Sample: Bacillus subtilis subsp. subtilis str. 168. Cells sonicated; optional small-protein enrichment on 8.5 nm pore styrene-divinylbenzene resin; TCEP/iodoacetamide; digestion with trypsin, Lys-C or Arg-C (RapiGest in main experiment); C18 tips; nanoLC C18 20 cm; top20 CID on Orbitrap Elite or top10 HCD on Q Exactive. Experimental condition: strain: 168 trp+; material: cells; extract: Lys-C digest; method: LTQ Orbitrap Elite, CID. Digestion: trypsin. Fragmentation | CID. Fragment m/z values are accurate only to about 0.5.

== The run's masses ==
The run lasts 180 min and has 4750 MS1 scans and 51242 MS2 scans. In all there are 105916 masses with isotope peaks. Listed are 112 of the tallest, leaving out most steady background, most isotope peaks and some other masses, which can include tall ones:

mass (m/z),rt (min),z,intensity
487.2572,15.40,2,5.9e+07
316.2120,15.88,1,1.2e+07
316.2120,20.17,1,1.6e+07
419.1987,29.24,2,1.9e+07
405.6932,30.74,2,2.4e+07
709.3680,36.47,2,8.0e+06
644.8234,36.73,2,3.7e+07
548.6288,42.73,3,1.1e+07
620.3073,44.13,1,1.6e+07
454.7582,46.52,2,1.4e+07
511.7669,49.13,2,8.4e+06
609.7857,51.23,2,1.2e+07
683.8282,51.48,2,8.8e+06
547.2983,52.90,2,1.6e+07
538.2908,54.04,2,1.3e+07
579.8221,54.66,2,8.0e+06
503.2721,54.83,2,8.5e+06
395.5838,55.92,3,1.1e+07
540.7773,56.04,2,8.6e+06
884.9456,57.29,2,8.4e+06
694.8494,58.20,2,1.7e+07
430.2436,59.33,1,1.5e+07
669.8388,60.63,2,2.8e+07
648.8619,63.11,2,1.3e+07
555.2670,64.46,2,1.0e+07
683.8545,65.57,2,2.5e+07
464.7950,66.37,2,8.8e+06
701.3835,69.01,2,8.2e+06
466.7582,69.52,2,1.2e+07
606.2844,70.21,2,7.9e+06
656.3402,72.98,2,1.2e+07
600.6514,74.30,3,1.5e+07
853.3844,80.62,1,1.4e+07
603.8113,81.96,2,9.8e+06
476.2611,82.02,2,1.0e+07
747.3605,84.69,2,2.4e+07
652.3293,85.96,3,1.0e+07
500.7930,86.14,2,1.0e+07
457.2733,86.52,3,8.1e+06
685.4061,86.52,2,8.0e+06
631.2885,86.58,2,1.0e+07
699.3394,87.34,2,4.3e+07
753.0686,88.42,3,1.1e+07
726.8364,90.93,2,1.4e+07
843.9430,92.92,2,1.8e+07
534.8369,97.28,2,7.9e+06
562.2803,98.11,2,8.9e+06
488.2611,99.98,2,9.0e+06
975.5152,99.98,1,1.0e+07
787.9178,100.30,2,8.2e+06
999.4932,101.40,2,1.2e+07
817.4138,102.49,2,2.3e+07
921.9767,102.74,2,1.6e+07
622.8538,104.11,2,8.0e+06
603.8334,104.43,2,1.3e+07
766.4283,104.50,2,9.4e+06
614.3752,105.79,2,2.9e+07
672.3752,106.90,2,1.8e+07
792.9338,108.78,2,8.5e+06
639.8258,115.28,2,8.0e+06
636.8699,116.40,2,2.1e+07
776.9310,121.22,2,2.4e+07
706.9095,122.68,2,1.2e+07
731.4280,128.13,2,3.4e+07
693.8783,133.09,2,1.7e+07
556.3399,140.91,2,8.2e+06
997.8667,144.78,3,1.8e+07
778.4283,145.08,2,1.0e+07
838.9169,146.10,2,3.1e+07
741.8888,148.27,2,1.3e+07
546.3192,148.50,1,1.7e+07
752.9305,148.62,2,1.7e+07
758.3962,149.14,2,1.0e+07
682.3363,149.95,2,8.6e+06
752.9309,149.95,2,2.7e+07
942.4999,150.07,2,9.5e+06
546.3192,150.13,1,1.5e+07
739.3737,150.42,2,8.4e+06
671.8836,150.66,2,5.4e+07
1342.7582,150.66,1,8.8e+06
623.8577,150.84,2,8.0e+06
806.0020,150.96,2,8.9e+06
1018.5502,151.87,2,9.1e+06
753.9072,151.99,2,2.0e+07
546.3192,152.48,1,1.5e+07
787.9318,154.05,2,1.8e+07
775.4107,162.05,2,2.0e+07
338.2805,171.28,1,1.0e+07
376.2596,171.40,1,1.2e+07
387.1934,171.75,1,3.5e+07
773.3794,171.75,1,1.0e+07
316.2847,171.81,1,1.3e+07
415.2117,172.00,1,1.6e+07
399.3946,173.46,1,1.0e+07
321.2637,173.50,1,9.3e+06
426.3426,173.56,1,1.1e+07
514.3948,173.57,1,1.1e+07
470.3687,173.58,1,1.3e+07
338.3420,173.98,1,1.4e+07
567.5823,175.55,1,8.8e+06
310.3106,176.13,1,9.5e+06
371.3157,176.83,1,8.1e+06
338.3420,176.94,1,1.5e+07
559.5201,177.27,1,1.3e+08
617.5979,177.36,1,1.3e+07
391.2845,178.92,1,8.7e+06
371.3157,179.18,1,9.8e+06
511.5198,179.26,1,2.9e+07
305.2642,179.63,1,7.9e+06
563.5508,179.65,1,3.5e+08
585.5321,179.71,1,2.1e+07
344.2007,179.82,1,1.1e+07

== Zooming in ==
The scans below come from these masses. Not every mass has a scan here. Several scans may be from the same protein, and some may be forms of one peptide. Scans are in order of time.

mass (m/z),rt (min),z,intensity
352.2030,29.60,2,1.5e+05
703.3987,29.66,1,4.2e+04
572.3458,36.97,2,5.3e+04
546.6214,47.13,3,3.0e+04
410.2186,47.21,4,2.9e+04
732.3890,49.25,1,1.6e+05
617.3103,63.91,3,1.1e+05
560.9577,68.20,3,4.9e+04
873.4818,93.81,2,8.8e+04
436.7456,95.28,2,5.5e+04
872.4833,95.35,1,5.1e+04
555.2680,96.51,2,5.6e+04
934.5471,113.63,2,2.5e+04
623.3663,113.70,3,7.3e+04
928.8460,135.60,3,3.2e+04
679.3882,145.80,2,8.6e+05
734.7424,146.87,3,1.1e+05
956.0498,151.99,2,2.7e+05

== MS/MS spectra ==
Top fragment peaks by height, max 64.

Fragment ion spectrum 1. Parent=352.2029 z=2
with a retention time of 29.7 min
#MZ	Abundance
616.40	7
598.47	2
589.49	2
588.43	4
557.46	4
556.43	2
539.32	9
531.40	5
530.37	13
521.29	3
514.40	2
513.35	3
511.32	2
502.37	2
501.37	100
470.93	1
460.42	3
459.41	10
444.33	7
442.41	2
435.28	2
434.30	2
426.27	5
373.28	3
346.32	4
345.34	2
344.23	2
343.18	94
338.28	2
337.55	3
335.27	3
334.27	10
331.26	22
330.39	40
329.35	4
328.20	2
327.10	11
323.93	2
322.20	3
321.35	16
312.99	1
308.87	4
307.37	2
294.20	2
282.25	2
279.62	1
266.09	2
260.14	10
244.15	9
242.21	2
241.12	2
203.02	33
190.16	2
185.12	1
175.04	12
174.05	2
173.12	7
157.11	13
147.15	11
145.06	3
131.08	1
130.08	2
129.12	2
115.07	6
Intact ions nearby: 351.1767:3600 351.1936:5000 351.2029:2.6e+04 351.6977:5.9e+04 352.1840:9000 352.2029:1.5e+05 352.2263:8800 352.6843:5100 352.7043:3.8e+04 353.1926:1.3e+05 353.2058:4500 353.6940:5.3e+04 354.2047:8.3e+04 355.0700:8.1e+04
Best hit: SDGLALK (0.95)
From: Uncharacterized membrane protein YhaH (yhaH, O07516)
Explained peaks: 501.37 is y5, 343.18 is precursor-H2O^2, 203.02 is b2, 331.26 is y3, 175.04 is a2, 147.15 is y1, 260.14 is b3 or y2, 539.32 is b6-H2O, 616.40 is y6, 426.27 is b5-H2O, 557.46 is b6, 373.28 is b4, 130.08 is y1-NH3, 502.37 is y5 M+1

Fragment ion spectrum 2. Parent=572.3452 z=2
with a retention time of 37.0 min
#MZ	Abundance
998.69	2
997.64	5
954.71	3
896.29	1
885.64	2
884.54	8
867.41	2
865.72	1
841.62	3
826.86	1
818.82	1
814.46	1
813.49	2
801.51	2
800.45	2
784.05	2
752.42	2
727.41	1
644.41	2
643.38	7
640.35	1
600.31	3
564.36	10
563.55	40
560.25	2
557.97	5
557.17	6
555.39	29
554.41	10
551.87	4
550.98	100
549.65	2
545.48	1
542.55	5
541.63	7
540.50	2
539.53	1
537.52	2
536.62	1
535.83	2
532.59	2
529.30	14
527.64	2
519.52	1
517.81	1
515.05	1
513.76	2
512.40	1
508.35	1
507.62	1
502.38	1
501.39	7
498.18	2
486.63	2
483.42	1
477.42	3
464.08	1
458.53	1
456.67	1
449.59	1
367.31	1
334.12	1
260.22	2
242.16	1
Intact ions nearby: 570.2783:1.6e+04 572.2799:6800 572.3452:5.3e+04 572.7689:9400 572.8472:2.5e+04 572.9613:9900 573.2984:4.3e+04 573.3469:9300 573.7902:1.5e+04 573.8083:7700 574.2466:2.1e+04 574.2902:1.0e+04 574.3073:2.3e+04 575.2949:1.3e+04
Best hit: no reliable match

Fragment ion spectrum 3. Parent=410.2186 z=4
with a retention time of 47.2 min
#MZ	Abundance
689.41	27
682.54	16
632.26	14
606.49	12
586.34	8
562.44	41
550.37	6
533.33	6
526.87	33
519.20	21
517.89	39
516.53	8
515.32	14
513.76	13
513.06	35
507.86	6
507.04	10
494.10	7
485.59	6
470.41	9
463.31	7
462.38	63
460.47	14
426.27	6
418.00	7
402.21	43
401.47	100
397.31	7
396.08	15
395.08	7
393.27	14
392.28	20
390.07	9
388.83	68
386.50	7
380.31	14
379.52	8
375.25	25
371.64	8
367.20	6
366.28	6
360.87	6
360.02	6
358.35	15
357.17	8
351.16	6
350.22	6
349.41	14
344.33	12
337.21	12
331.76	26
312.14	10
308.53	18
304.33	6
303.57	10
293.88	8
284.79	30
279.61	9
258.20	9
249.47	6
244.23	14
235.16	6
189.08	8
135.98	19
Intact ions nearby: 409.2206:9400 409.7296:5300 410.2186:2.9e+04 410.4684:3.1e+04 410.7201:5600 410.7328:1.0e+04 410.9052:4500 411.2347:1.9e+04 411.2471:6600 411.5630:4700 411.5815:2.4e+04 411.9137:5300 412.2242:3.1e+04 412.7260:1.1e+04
Best hit: TGRSLAEFGLSEDKK (0.99)
From: UDP-N-acetylglucosamine--N-acetylmuramyl-(pentapeptide) pyrophosphoryl-undecaprenol N-acetylglucosamine transferase (murG, P37585)
Explained peaks: 388.83 is y7^2, 462.38 is y8^2, 402.21 is b4, 562.44 is y10^2, 513.06 is y14^3, 526.87 is y9^2, 519.20 is y4, 682.54 is b13^2, 358.35 is b7^2, 460.47 is b9^2, 349.41 is b7-H2O^2, 515.32 is b5, 606.49 is y5, 258.20 is b5^2 or y2-NH3, 293.88 is b6^2, 586.34 is b6

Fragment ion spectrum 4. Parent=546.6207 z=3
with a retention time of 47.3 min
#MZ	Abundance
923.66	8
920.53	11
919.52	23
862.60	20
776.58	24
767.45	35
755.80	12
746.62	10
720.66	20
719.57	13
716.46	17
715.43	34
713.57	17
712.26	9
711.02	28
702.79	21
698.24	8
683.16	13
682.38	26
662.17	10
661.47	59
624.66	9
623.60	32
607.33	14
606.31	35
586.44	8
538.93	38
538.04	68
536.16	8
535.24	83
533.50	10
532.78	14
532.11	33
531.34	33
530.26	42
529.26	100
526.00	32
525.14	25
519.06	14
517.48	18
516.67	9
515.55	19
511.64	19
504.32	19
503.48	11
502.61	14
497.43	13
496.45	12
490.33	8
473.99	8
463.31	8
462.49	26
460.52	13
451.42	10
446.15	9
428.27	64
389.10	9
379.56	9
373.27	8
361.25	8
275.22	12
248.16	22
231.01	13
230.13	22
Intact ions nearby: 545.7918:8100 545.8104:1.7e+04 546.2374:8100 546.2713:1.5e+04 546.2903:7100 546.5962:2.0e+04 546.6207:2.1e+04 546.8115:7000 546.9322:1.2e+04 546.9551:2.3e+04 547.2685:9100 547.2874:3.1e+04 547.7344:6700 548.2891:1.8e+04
The same neutral mass as scan 3, at another charge and at about the same time. The peaks in common include that scan's b6, b9^2, b13^2, y5, y7^2 and y8^2.
Best hit: TGRSLAEFGLSEDKK (0.99)
From: UDP-N-acetylglucosamine--N-acetylmuramyl-(pentapeptide) pyrophosphoryl-undecaprenol N-acetylglucosamine transferase (murG, P37585)
Explained peaks: 606.31 is y5, 715.43 is b7, 462.49 is y8^2, 682.38 is b13^2, 776.58 is y7, 919.52 is b9, 862.60 is b8, 716.46 is b7 M+1, 607.33 is y5 M+1, 719.57 is y6, 460.52 is b9^2, 497.43 is b5-H2O, 275.22 is y2, 920.53 is b9 M+1, 746.62 is b14^2, 389.10 is y7^2, 923.66 is y8, 373.27 is y3-NH3, 586.44 is b6

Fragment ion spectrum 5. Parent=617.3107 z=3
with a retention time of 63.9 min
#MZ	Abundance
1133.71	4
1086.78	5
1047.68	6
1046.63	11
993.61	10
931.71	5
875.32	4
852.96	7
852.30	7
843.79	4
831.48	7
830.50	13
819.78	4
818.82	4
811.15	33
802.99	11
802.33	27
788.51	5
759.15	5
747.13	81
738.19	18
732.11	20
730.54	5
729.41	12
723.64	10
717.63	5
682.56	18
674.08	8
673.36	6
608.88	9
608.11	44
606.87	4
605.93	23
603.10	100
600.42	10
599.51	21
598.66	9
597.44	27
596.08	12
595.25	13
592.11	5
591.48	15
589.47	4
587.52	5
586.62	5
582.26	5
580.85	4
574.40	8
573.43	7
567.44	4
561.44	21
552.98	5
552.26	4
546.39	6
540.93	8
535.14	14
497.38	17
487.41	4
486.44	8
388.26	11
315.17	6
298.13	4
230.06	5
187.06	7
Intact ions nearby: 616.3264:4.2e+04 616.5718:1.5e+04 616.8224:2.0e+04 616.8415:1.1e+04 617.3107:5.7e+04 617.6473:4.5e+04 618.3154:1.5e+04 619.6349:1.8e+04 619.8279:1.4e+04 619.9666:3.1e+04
Best hit: [Carbamyl]-WQEEIKPHQQDLQK (0.85); else none of these (0.15)
From: Uncharacterized membrane protein YhaH (yhaH, O07516)
Explained peaks: 747.13 is y12^2, 811.15 is y13^2, 561.44 is y9^2, 732.11 is b11^2, 738.19 is y12-H2O^2, 682.56 is y11^2, 497.38 is y8^2, 729.41 is b5, 388.26 is y3, 993.61 is y8, 486.44 is y4-NH3, 546.39 is b8^2, 730.54 is b5 M+1, 788.51 is b12^2, 230.06 is b1

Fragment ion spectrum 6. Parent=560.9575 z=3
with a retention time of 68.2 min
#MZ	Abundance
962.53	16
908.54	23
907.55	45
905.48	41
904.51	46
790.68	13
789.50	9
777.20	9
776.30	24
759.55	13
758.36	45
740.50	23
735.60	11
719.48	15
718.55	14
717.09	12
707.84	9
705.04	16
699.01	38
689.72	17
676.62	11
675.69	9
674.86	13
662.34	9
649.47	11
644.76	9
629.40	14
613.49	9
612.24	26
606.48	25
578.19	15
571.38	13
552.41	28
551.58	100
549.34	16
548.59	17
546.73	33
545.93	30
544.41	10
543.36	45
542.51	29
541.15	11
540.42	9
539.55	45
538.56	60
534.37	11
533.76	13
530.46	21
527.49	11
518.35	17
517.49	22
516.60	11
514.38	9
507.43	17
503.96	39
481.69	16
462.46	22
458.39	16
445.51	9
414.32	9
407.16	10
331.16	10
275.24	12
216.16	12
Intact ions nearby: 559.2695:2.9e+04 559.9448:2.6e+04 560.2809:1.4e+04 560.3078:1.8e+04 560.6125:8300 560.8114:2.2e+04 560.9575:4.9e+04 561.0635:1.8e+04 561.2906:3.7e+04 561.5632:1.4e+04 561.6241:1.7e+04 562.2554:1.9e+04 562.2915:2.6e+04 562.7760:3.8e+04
Compared with scan 3, the neutral mass is about 43.01 Da heavier. Shared peaks include that scan's y5 and y8^2. Shifted by that mass, divided by the ion's charge: scan 3's b6 to 629.40, b9^2 to 481.69.
Best hit: [Carbamyl]-TGRSLAEFGLSEDKK (0.75); else none of these (0.25)
From: UDP-N-acetylglucosamine--N-acetylmuramyl-(pentapeptide) pyrophosphoryl-undecaprenol N-acetylglucosamine transferase (murG, P37585), if the peptide is right
Explained peaks: 538.56 is b10^2, 758.36 is b7, 606.48 is y5, 776.30 is y7, 740.50 is y13^2, 462.46 is y8^2, 481.69 is b9^2, 962.53 is b9, 719.48 is y6, 629.40 is b6, 759.55 is b7 M+1, 275.24 is y2, 777.20 is y7 M+1, 662.34 is y12^2

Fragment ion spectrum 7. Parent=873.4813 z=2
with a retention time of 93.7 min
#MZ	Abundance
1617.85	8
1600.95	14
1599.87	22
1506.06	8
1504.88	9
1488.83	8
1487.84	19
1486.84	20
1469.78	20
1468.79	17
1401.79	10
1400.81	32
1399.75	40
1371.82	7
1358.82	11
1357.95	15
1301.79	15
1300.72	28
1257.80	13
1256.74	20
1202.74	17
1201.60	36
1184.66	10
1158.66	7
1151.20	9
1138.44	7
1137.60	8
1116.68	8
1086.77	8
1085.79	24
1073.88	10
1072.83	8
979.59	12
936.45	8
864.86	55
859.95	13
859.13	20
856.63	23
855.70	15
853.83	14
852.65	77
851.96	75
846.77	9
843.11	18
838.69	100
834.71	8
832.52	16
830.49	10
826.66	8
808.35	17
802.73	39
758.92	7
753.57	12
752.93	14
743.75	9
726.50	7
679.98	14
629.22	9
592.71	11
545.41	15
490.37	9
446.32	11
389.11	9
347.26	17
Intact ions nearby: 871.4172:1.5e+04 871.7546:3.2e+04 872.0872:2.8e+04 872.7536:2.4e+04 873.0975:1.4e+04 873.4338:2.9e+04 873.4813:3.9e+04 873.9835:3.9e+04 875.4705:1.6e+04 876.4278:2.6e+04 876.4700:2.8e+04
Best hit: [Carbamyl]-VVFTGNPRASEVVSIK (0.90)
From: UDP-N-acetylglucosamine--N-acetylmuramyl-(pentapeptide) pyrophosphoryl-undecaprenol N-acetylglucosamine transferase (murG, P37585)
Explained peaks: 864.86 is precursor-H2O^2, 1399.75 is b13, 802.73 is y15^2, 1201.60 is b11, 1400.81 is b13 M+1, 1300.72 is b12, 1085.79 is y10, 1599.87 is b15, 1486.84 is b14, 1256.74 is y12, 1469.78 is b14-NH3, 347.26 is y3, 1202.74 is b11 M+1, 1468.79 is b14-H2O, 832.52 is y8, 545.41 is y5, 1301.79 is b12 M+1, 752.93 is y14^2, 1600.95 is b15 M+1, 1257.80 is y12 M+1, 446.32 is y4, 1184.66 is b11-NH3, 1504.88 is y14, 490.37 is b4, 389.11 is b3, 1506.06 is y14 M+1, 1086.77 is y10 M+1, 1371.82 is a13

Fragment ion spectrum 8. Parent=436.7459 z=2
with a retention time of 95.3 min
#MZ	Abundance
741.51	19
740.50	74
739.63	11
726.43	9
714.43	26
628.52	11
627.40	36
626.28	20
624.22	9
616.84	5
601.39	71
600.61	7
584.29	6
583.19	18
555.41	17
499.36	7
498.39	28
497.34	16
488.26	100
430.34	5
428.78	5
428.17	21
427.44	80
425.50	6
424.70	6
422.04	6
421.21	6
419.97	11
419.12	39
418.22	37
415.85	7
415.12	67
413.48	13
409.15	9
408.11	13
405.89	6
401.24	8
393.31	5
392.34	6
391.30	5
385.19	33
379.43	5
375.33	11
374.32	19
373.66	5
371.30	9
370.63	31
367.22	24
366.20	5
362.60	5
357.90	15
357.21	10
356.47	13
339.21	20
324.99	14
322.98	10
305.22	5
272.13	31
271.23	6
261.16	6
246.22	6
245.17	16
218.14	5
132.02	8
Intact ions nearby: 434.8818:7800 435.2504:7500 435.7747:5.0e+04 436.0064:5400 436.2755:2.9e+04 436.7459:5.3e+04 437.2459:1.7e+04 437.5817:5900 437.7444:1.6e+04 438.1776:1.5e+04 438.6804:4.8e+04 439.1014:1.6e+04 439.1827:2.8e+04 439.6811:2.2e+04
Best hit: [Carbamyl]-DLLNNLK (0.85); else none of these (0.15)
From: PTS system fructose-specific EIIA component (levD, P26379)
Explained peaks: 488.26 is y4, 427.44 is precursor-H2O^2, 601.39 is y5, 385.19 is b3, 272.13 is b2, 714.43 is y6, 367.22 is b3-H2O, 374.32 is y3, 357.90 is y6^2, 357.21 is a3 or y3-NH3, 726.43 is b6

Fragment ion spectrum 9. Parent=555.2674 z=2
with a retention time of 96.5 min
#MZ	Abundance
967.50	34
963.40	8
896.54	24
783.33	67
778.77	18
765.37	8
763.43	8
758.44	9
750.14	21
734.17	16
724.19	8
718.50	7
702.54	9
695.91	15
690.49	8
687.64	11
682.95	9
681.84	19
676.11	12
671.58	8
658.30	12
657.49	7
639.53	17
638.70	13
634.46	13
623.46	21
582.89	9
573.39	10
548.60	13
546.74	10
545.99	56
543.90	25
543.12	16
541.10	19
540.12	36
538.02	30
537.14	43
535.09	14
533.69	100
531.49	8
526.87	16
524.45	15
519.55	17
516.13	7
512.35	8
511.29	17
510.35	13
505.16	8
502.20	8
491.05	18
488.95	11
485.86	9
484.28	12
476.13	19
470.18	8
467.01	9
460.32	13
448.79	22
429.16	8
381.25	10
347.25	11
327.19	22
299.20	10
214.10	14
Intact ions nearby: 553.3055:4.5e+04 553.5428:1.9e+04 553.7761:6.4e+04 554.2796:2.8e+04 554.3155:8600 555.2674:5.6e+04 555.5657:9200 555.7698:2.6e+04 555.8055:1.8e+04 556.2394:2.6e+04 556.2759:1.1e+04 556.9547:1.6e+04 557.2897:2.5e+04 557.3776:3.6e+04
Best hit: [Carbamyl]-VAIC[Carbamidomethyl]FEEAK (0.85); else none of these (0.15)
From: UDP-N-acetylglucosamine--N-acetylmuramyl-(pentapeptide) pyrophosphoryl-undecaprenol N-acetylglucosamine transferase (murG, P37585)
Explained peaks: 783.33 is y6, 545.99 is precursor-H2O^2, 967.50 is y8, 896.54 is y7, 327.19 is b3, 448.79 is y7^2, 623.46 is y5, 476.13 is y4, 214.10 is b2, 634.46 is b5, 484.28 is y8^2, 347.25 is y3, 299.20 is a3, 765.37 is y6-H2O, 763.43 is b6, 963.40 is b8, 470.18 is b4-NH3

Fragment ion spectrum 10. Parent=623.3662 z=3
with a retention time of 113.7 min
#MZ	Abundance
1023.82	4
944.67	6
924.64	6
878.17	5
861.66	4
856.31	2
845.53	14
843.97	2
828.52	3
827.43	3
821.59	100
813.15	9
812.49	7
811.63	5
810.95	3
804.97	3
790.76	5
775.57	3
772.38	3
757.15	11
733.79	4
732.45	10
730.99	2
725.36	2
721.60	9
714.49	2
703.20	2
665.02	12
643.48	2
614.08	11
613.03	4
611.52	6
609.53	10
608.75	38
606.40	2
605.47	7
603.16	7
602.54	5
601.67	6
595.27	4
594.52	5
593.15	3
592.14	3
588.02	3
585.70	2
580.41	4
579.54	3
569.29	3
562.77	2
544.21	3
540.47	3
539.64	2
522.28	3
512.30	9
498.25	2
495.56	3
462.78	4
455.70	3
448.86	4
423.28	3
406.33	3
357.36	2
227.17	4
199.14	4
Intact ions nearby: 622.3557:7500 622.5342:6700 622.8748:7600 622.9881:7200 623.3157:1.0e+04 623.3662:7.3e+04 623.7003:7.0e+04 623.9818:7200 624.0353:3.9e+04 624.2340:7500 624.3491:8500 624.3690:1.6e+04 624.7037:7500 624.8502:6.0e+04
Best hit: LIEALDRIVLNEQTLK (0.99)
From: UDP-N-acetylglucosamine--N-acetylmuramyl-(pentapeptide) pyrophosphoryl-undecaprenol N-acetylglucosamine transferase (murG, P37585)
Explained peaks: 821.59 is y14^2, 845.53 is y7, 665.02 is y11^2, 757.15 is y13^2, 732.45 is y6, 512.30 is b9^2, 721.60 is y12^2, 924.64 is b8, 944.67 is y8, 811.63 is b7, 878.17 is y15^2, 1023.82 is b9, 861.66 is b15^2, 227.17 is b2, 540.47 is b5, 714.49 is y6-H2O

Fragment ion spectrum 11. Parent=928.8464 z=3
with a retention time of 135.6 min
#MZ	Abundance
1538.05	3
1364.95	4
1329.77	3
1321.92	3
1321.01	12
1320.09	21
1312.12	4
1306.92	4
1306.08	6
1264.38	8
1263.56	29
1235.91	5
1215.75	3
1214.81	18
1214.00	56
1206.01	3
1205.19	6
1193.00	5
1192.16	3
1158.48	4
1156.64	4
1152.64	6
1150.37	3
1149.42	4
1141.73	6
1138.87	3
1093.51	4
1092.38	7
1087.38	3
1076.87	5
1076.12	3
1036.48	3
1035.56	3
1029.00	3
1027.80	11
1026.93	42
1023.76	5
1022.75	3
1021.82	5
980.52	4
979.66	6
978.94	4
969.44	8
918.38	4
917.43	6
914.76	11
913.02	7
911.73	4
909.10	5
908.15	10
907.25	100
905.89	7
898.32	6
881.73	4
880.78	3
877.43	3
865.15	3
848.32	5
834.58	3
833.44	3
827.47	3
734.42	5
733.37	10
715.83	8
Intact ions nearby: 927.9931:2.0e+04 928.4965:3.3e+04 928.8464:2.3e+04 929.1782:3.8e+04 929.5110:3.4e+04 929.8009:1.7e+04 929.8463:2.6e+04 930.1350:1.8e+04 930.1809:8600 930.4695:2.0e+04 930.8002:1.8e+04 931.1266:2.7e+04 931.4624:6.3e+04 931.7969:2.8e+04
Best hit: [Carbamyl]-TVLIFGGSRGAAPINRAVIDMQDVLK (0.85); else none of these (0.15)
From: UDP-N-acetylglucosamine--N-acetylmuramyl-(pentapeptide) pyrophosphoryl-undecaprenol N-acetylglucosamine transferase (murG, P37585)
Explained peaks: 1214.00 is b23^2, 1026.93 is b20^2, 1263.56 is b24^2, 1320.09 is b25^2, 733.37 is y6, 848.32 is y7, 734.42 is y6 M+1, 827.47 is b16^2

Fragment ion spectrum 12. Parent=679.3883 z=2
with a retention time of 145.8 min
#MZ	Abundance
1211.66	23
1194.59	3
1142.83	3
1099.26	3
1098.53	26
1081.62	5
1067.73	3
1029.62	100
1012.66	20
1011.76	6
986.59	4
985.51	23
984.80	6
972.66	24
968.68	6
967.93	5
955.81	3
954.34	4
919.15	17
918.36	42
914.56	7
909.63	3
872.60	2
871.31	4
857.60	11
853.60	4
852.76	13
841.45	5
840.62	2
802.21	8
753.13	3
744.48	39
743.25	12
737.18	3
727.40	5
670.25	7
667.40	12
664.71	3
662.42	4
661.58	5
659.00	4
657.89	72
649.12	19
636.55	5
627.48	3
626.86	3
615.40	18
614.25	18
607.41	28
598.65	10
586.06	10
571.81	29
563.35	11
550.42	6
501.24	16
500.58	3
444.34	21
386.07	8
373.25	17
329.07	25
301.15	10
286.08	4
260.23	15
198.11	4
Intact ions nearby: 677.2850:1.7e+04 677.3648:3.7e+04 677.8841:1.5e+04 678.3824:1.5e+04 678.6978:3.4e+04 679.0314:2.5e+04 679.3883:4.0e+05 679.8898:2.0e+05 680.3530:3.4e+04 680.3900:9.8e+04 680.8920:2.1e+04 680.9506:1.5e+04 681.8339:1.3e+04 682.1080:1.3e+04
Best hit: [Carbamidomethyl]-SDGLALKDQLIK (0.55); else none of these (0.45)
From: Uncharacterized membrane protein YhaH (yhaH, O07516), if the peptide is right
Explained peaks: 744.48 is y6, 607.41 is y11^2, 1098.53 is b10, 1211.66 is b11, 985.51 is b9, 614.25 is b6, 373.25 is y3, 501.24 is b5, 260.23 is y2, 857.60 is y7, 727.40 is y6-NH3, 986.59 is b9 M+1, 1194.59 is b11-NH3

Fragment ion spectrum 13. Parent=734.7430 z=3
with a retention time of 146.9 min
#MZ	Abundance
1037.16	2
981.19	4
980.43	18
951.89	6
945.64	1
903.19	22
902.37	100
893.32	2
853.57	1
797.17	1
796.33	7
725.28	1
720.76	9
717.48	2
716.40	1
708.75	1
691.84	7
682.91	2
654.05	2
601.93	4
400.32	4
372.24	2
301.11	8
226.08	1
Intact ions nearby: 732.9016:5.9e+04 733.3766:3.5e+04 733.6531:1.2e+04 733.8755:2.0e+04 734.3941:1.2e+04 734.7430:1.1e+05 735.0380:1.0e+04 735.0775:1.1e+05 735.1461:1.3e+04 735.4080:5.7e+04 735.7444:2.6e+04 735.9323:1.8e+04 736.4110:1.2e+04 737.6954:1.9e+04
Best hit: [Carbamyl]-SLGVPDAAARLYSVLEELKK (0.40); else none of these (0.60)
From: UDP-N-acetylglucosamine--N-acetylmuramyl-(pentapeptide) pyrophosphoryl-undecaprenol N-acetylglucosamine transferase (murG, P37585), if the peptide is right
Explained peaks: 902.37 is y16^2, 980.43 is y18^2, 301.11 is b3, 796.33 is y14^2, 951.89 is y17^2, 400.32 is b4, 601.93 is y16^3

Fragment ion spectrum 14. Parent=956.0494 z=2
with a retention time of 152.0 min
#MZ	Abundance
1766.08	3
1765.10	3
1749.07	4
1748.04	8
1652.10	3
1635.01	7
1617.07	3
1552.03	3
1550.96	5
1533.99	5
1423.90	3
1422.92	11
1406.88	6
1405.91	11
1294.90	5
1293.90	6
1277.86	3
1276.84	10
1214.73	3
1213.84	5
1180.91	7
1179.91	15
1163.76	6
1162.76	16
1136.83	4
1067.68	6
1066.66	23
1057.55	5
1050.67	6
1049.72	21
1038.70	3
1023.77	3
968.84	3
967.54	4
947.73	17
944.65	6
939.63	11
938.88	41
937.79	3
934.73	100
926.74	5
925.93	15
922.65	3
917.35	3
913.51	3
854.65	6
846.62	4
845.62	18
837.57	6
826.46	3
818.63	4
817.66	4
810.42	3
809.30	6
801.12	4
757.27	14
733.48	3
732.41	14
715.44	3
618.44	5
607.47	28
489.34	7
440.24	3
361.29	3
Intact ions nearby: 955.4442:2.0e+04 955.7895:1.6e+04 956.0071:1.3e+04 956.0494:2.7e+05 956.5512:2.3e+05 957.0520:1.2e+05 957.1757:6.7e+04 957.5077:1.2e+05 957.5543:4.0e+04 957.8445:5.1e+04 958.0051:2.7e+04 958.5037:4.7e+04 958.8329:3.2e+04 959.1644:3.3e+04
Compared with scan 10, this peptide measures about 43.01 Da heavier. The peaks in common include that scan's y6, y7, y8 and y13^2. Moved by the same mass: scan 10's b7 to 854.65, b8 to 967.54, b9 to 1066.66.
Best hit: [Carbamyl]-LIEALDRIVLNEQTLK (0.90)
From: UDP-N-acetylglucosamine--N-acetylmuramyl-(pentapeptide) pyrophosphoryl-undecaprenol N-acetylglucosamine transferase (murG, P37585)
Explained peaks: 607.47 is y10^2, 1066.66 is b9, 1049.72 is b9-NH3, 845.62 is y7, 1162.76 is b10-NH3, 1179.91 is b10, 732.41 is y6, 757.27 is y13^2, 1405.91 is b12-NH3, 1422.92 is b12, 939.63 is a8, 1276.84 is b11-NH3, 1748.04 is b15-NH3, 1635.01 is b14-NH3, 1180.91 is b10 M+1, 489.34 is y4, 944.65 is y8, 1163.76 is b10-NH3 M+1, 854.65 is b7, 1293.90 is b11, 1067.68 is b9 M+1, 1406.88 is b12-NH3 M+1, 837.57 is b7-NH3, 1050.67 is b9-NH3 M+1, 1213.84 is y10, 1550.96 is b13, 1533.99 is b13-NH3, 618.44 is y5, 1294.90 is b11 M+1, 1749.07 is b15-NH3 M+1, 846.62 is y7 M+1, 967.54 is b8, 1652.10 is b14, 1766.08 is b15 M+1, 733.48 is y6 M+1, 361.29 is y3, 1552.03 is b13 M+1, 1277.86 is b11-NH3 M+1, 715.44 is y6-NH3, 1038.70 is a9, 1765.10 is b15, 1214.73 is y10 M+1

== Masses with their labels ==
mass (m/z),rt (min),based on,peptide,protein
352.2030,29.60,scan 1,SDGLALK,yhaH
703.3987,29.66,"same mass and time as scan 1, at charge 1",SDGLALK,yhaH
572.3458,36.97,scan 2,unknown,-
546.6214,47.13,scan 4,TGRSLAEFGLSEDKK,murG
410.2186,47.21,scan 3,TGRSLAEFGLSEDKK,murG
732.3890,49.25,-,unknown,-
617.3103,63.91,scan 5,[Carbamyl]-WQEEIKPHQQDLQK,yhaH
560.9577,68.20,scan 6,[Carbamyl]-TGRSLAEFGLSEDKK (uncertain),"murG, if the peptide is right"
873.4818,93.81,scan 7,[Carbamyl]-VVFTGNPRASEVVSIK,murG
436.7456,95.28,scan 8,[Carbamyl]-DLLNNLK,levD
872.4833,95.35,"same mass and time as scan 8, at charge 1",[Carbamyl]-DLLNNLK,levD
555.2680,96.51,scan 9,[Carbamyl]-VAIC[Carbamidomethyl]FEEAK,murG
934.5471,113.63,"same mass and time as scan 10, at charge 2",LIEALDRIVLNEQTLK,murG
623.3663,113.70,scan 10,LIEALDRIVLNEQTLK,murG
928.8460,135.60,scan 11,[Carbamyl]-TVLIFGGSRGAAPINRAVIDMQDVLK,murG
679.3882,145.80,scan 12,[Carbamidomethyl]-SDGLALKDQLIK (uncertain),"yhaH, if the peptide is right"
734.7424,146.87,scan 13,[Carbamyl]-SLGVPDAAARLYSVLEELKK (only a guess),"murG, if the peptide is right"
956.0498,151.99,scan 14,[Carbamyl]-LIEALDRIVLNEQTLK,murG

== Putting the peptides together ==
- Scans 1 and 5: 2 peptides of Uncharacterized membrane protein YhaH (yhaH, O07516). These scans cover residues 53-59 and 87-100 of its 118 residues. Scan 12 may belong here too.
- Scans 3, 4, 7, 9, 10, 11 and 14: 5 peptides of UDP-N-acetylglucosamine--N-acetylmuramyl-(pentapeptide) pyrophosphoryl-undecaprenol N-acetylglucosamine transferase (murG, P37585). These scans cover residues 141-149, 157-213 and 321-336 of its 363 residues. Scans 6 and 13 may belong here too.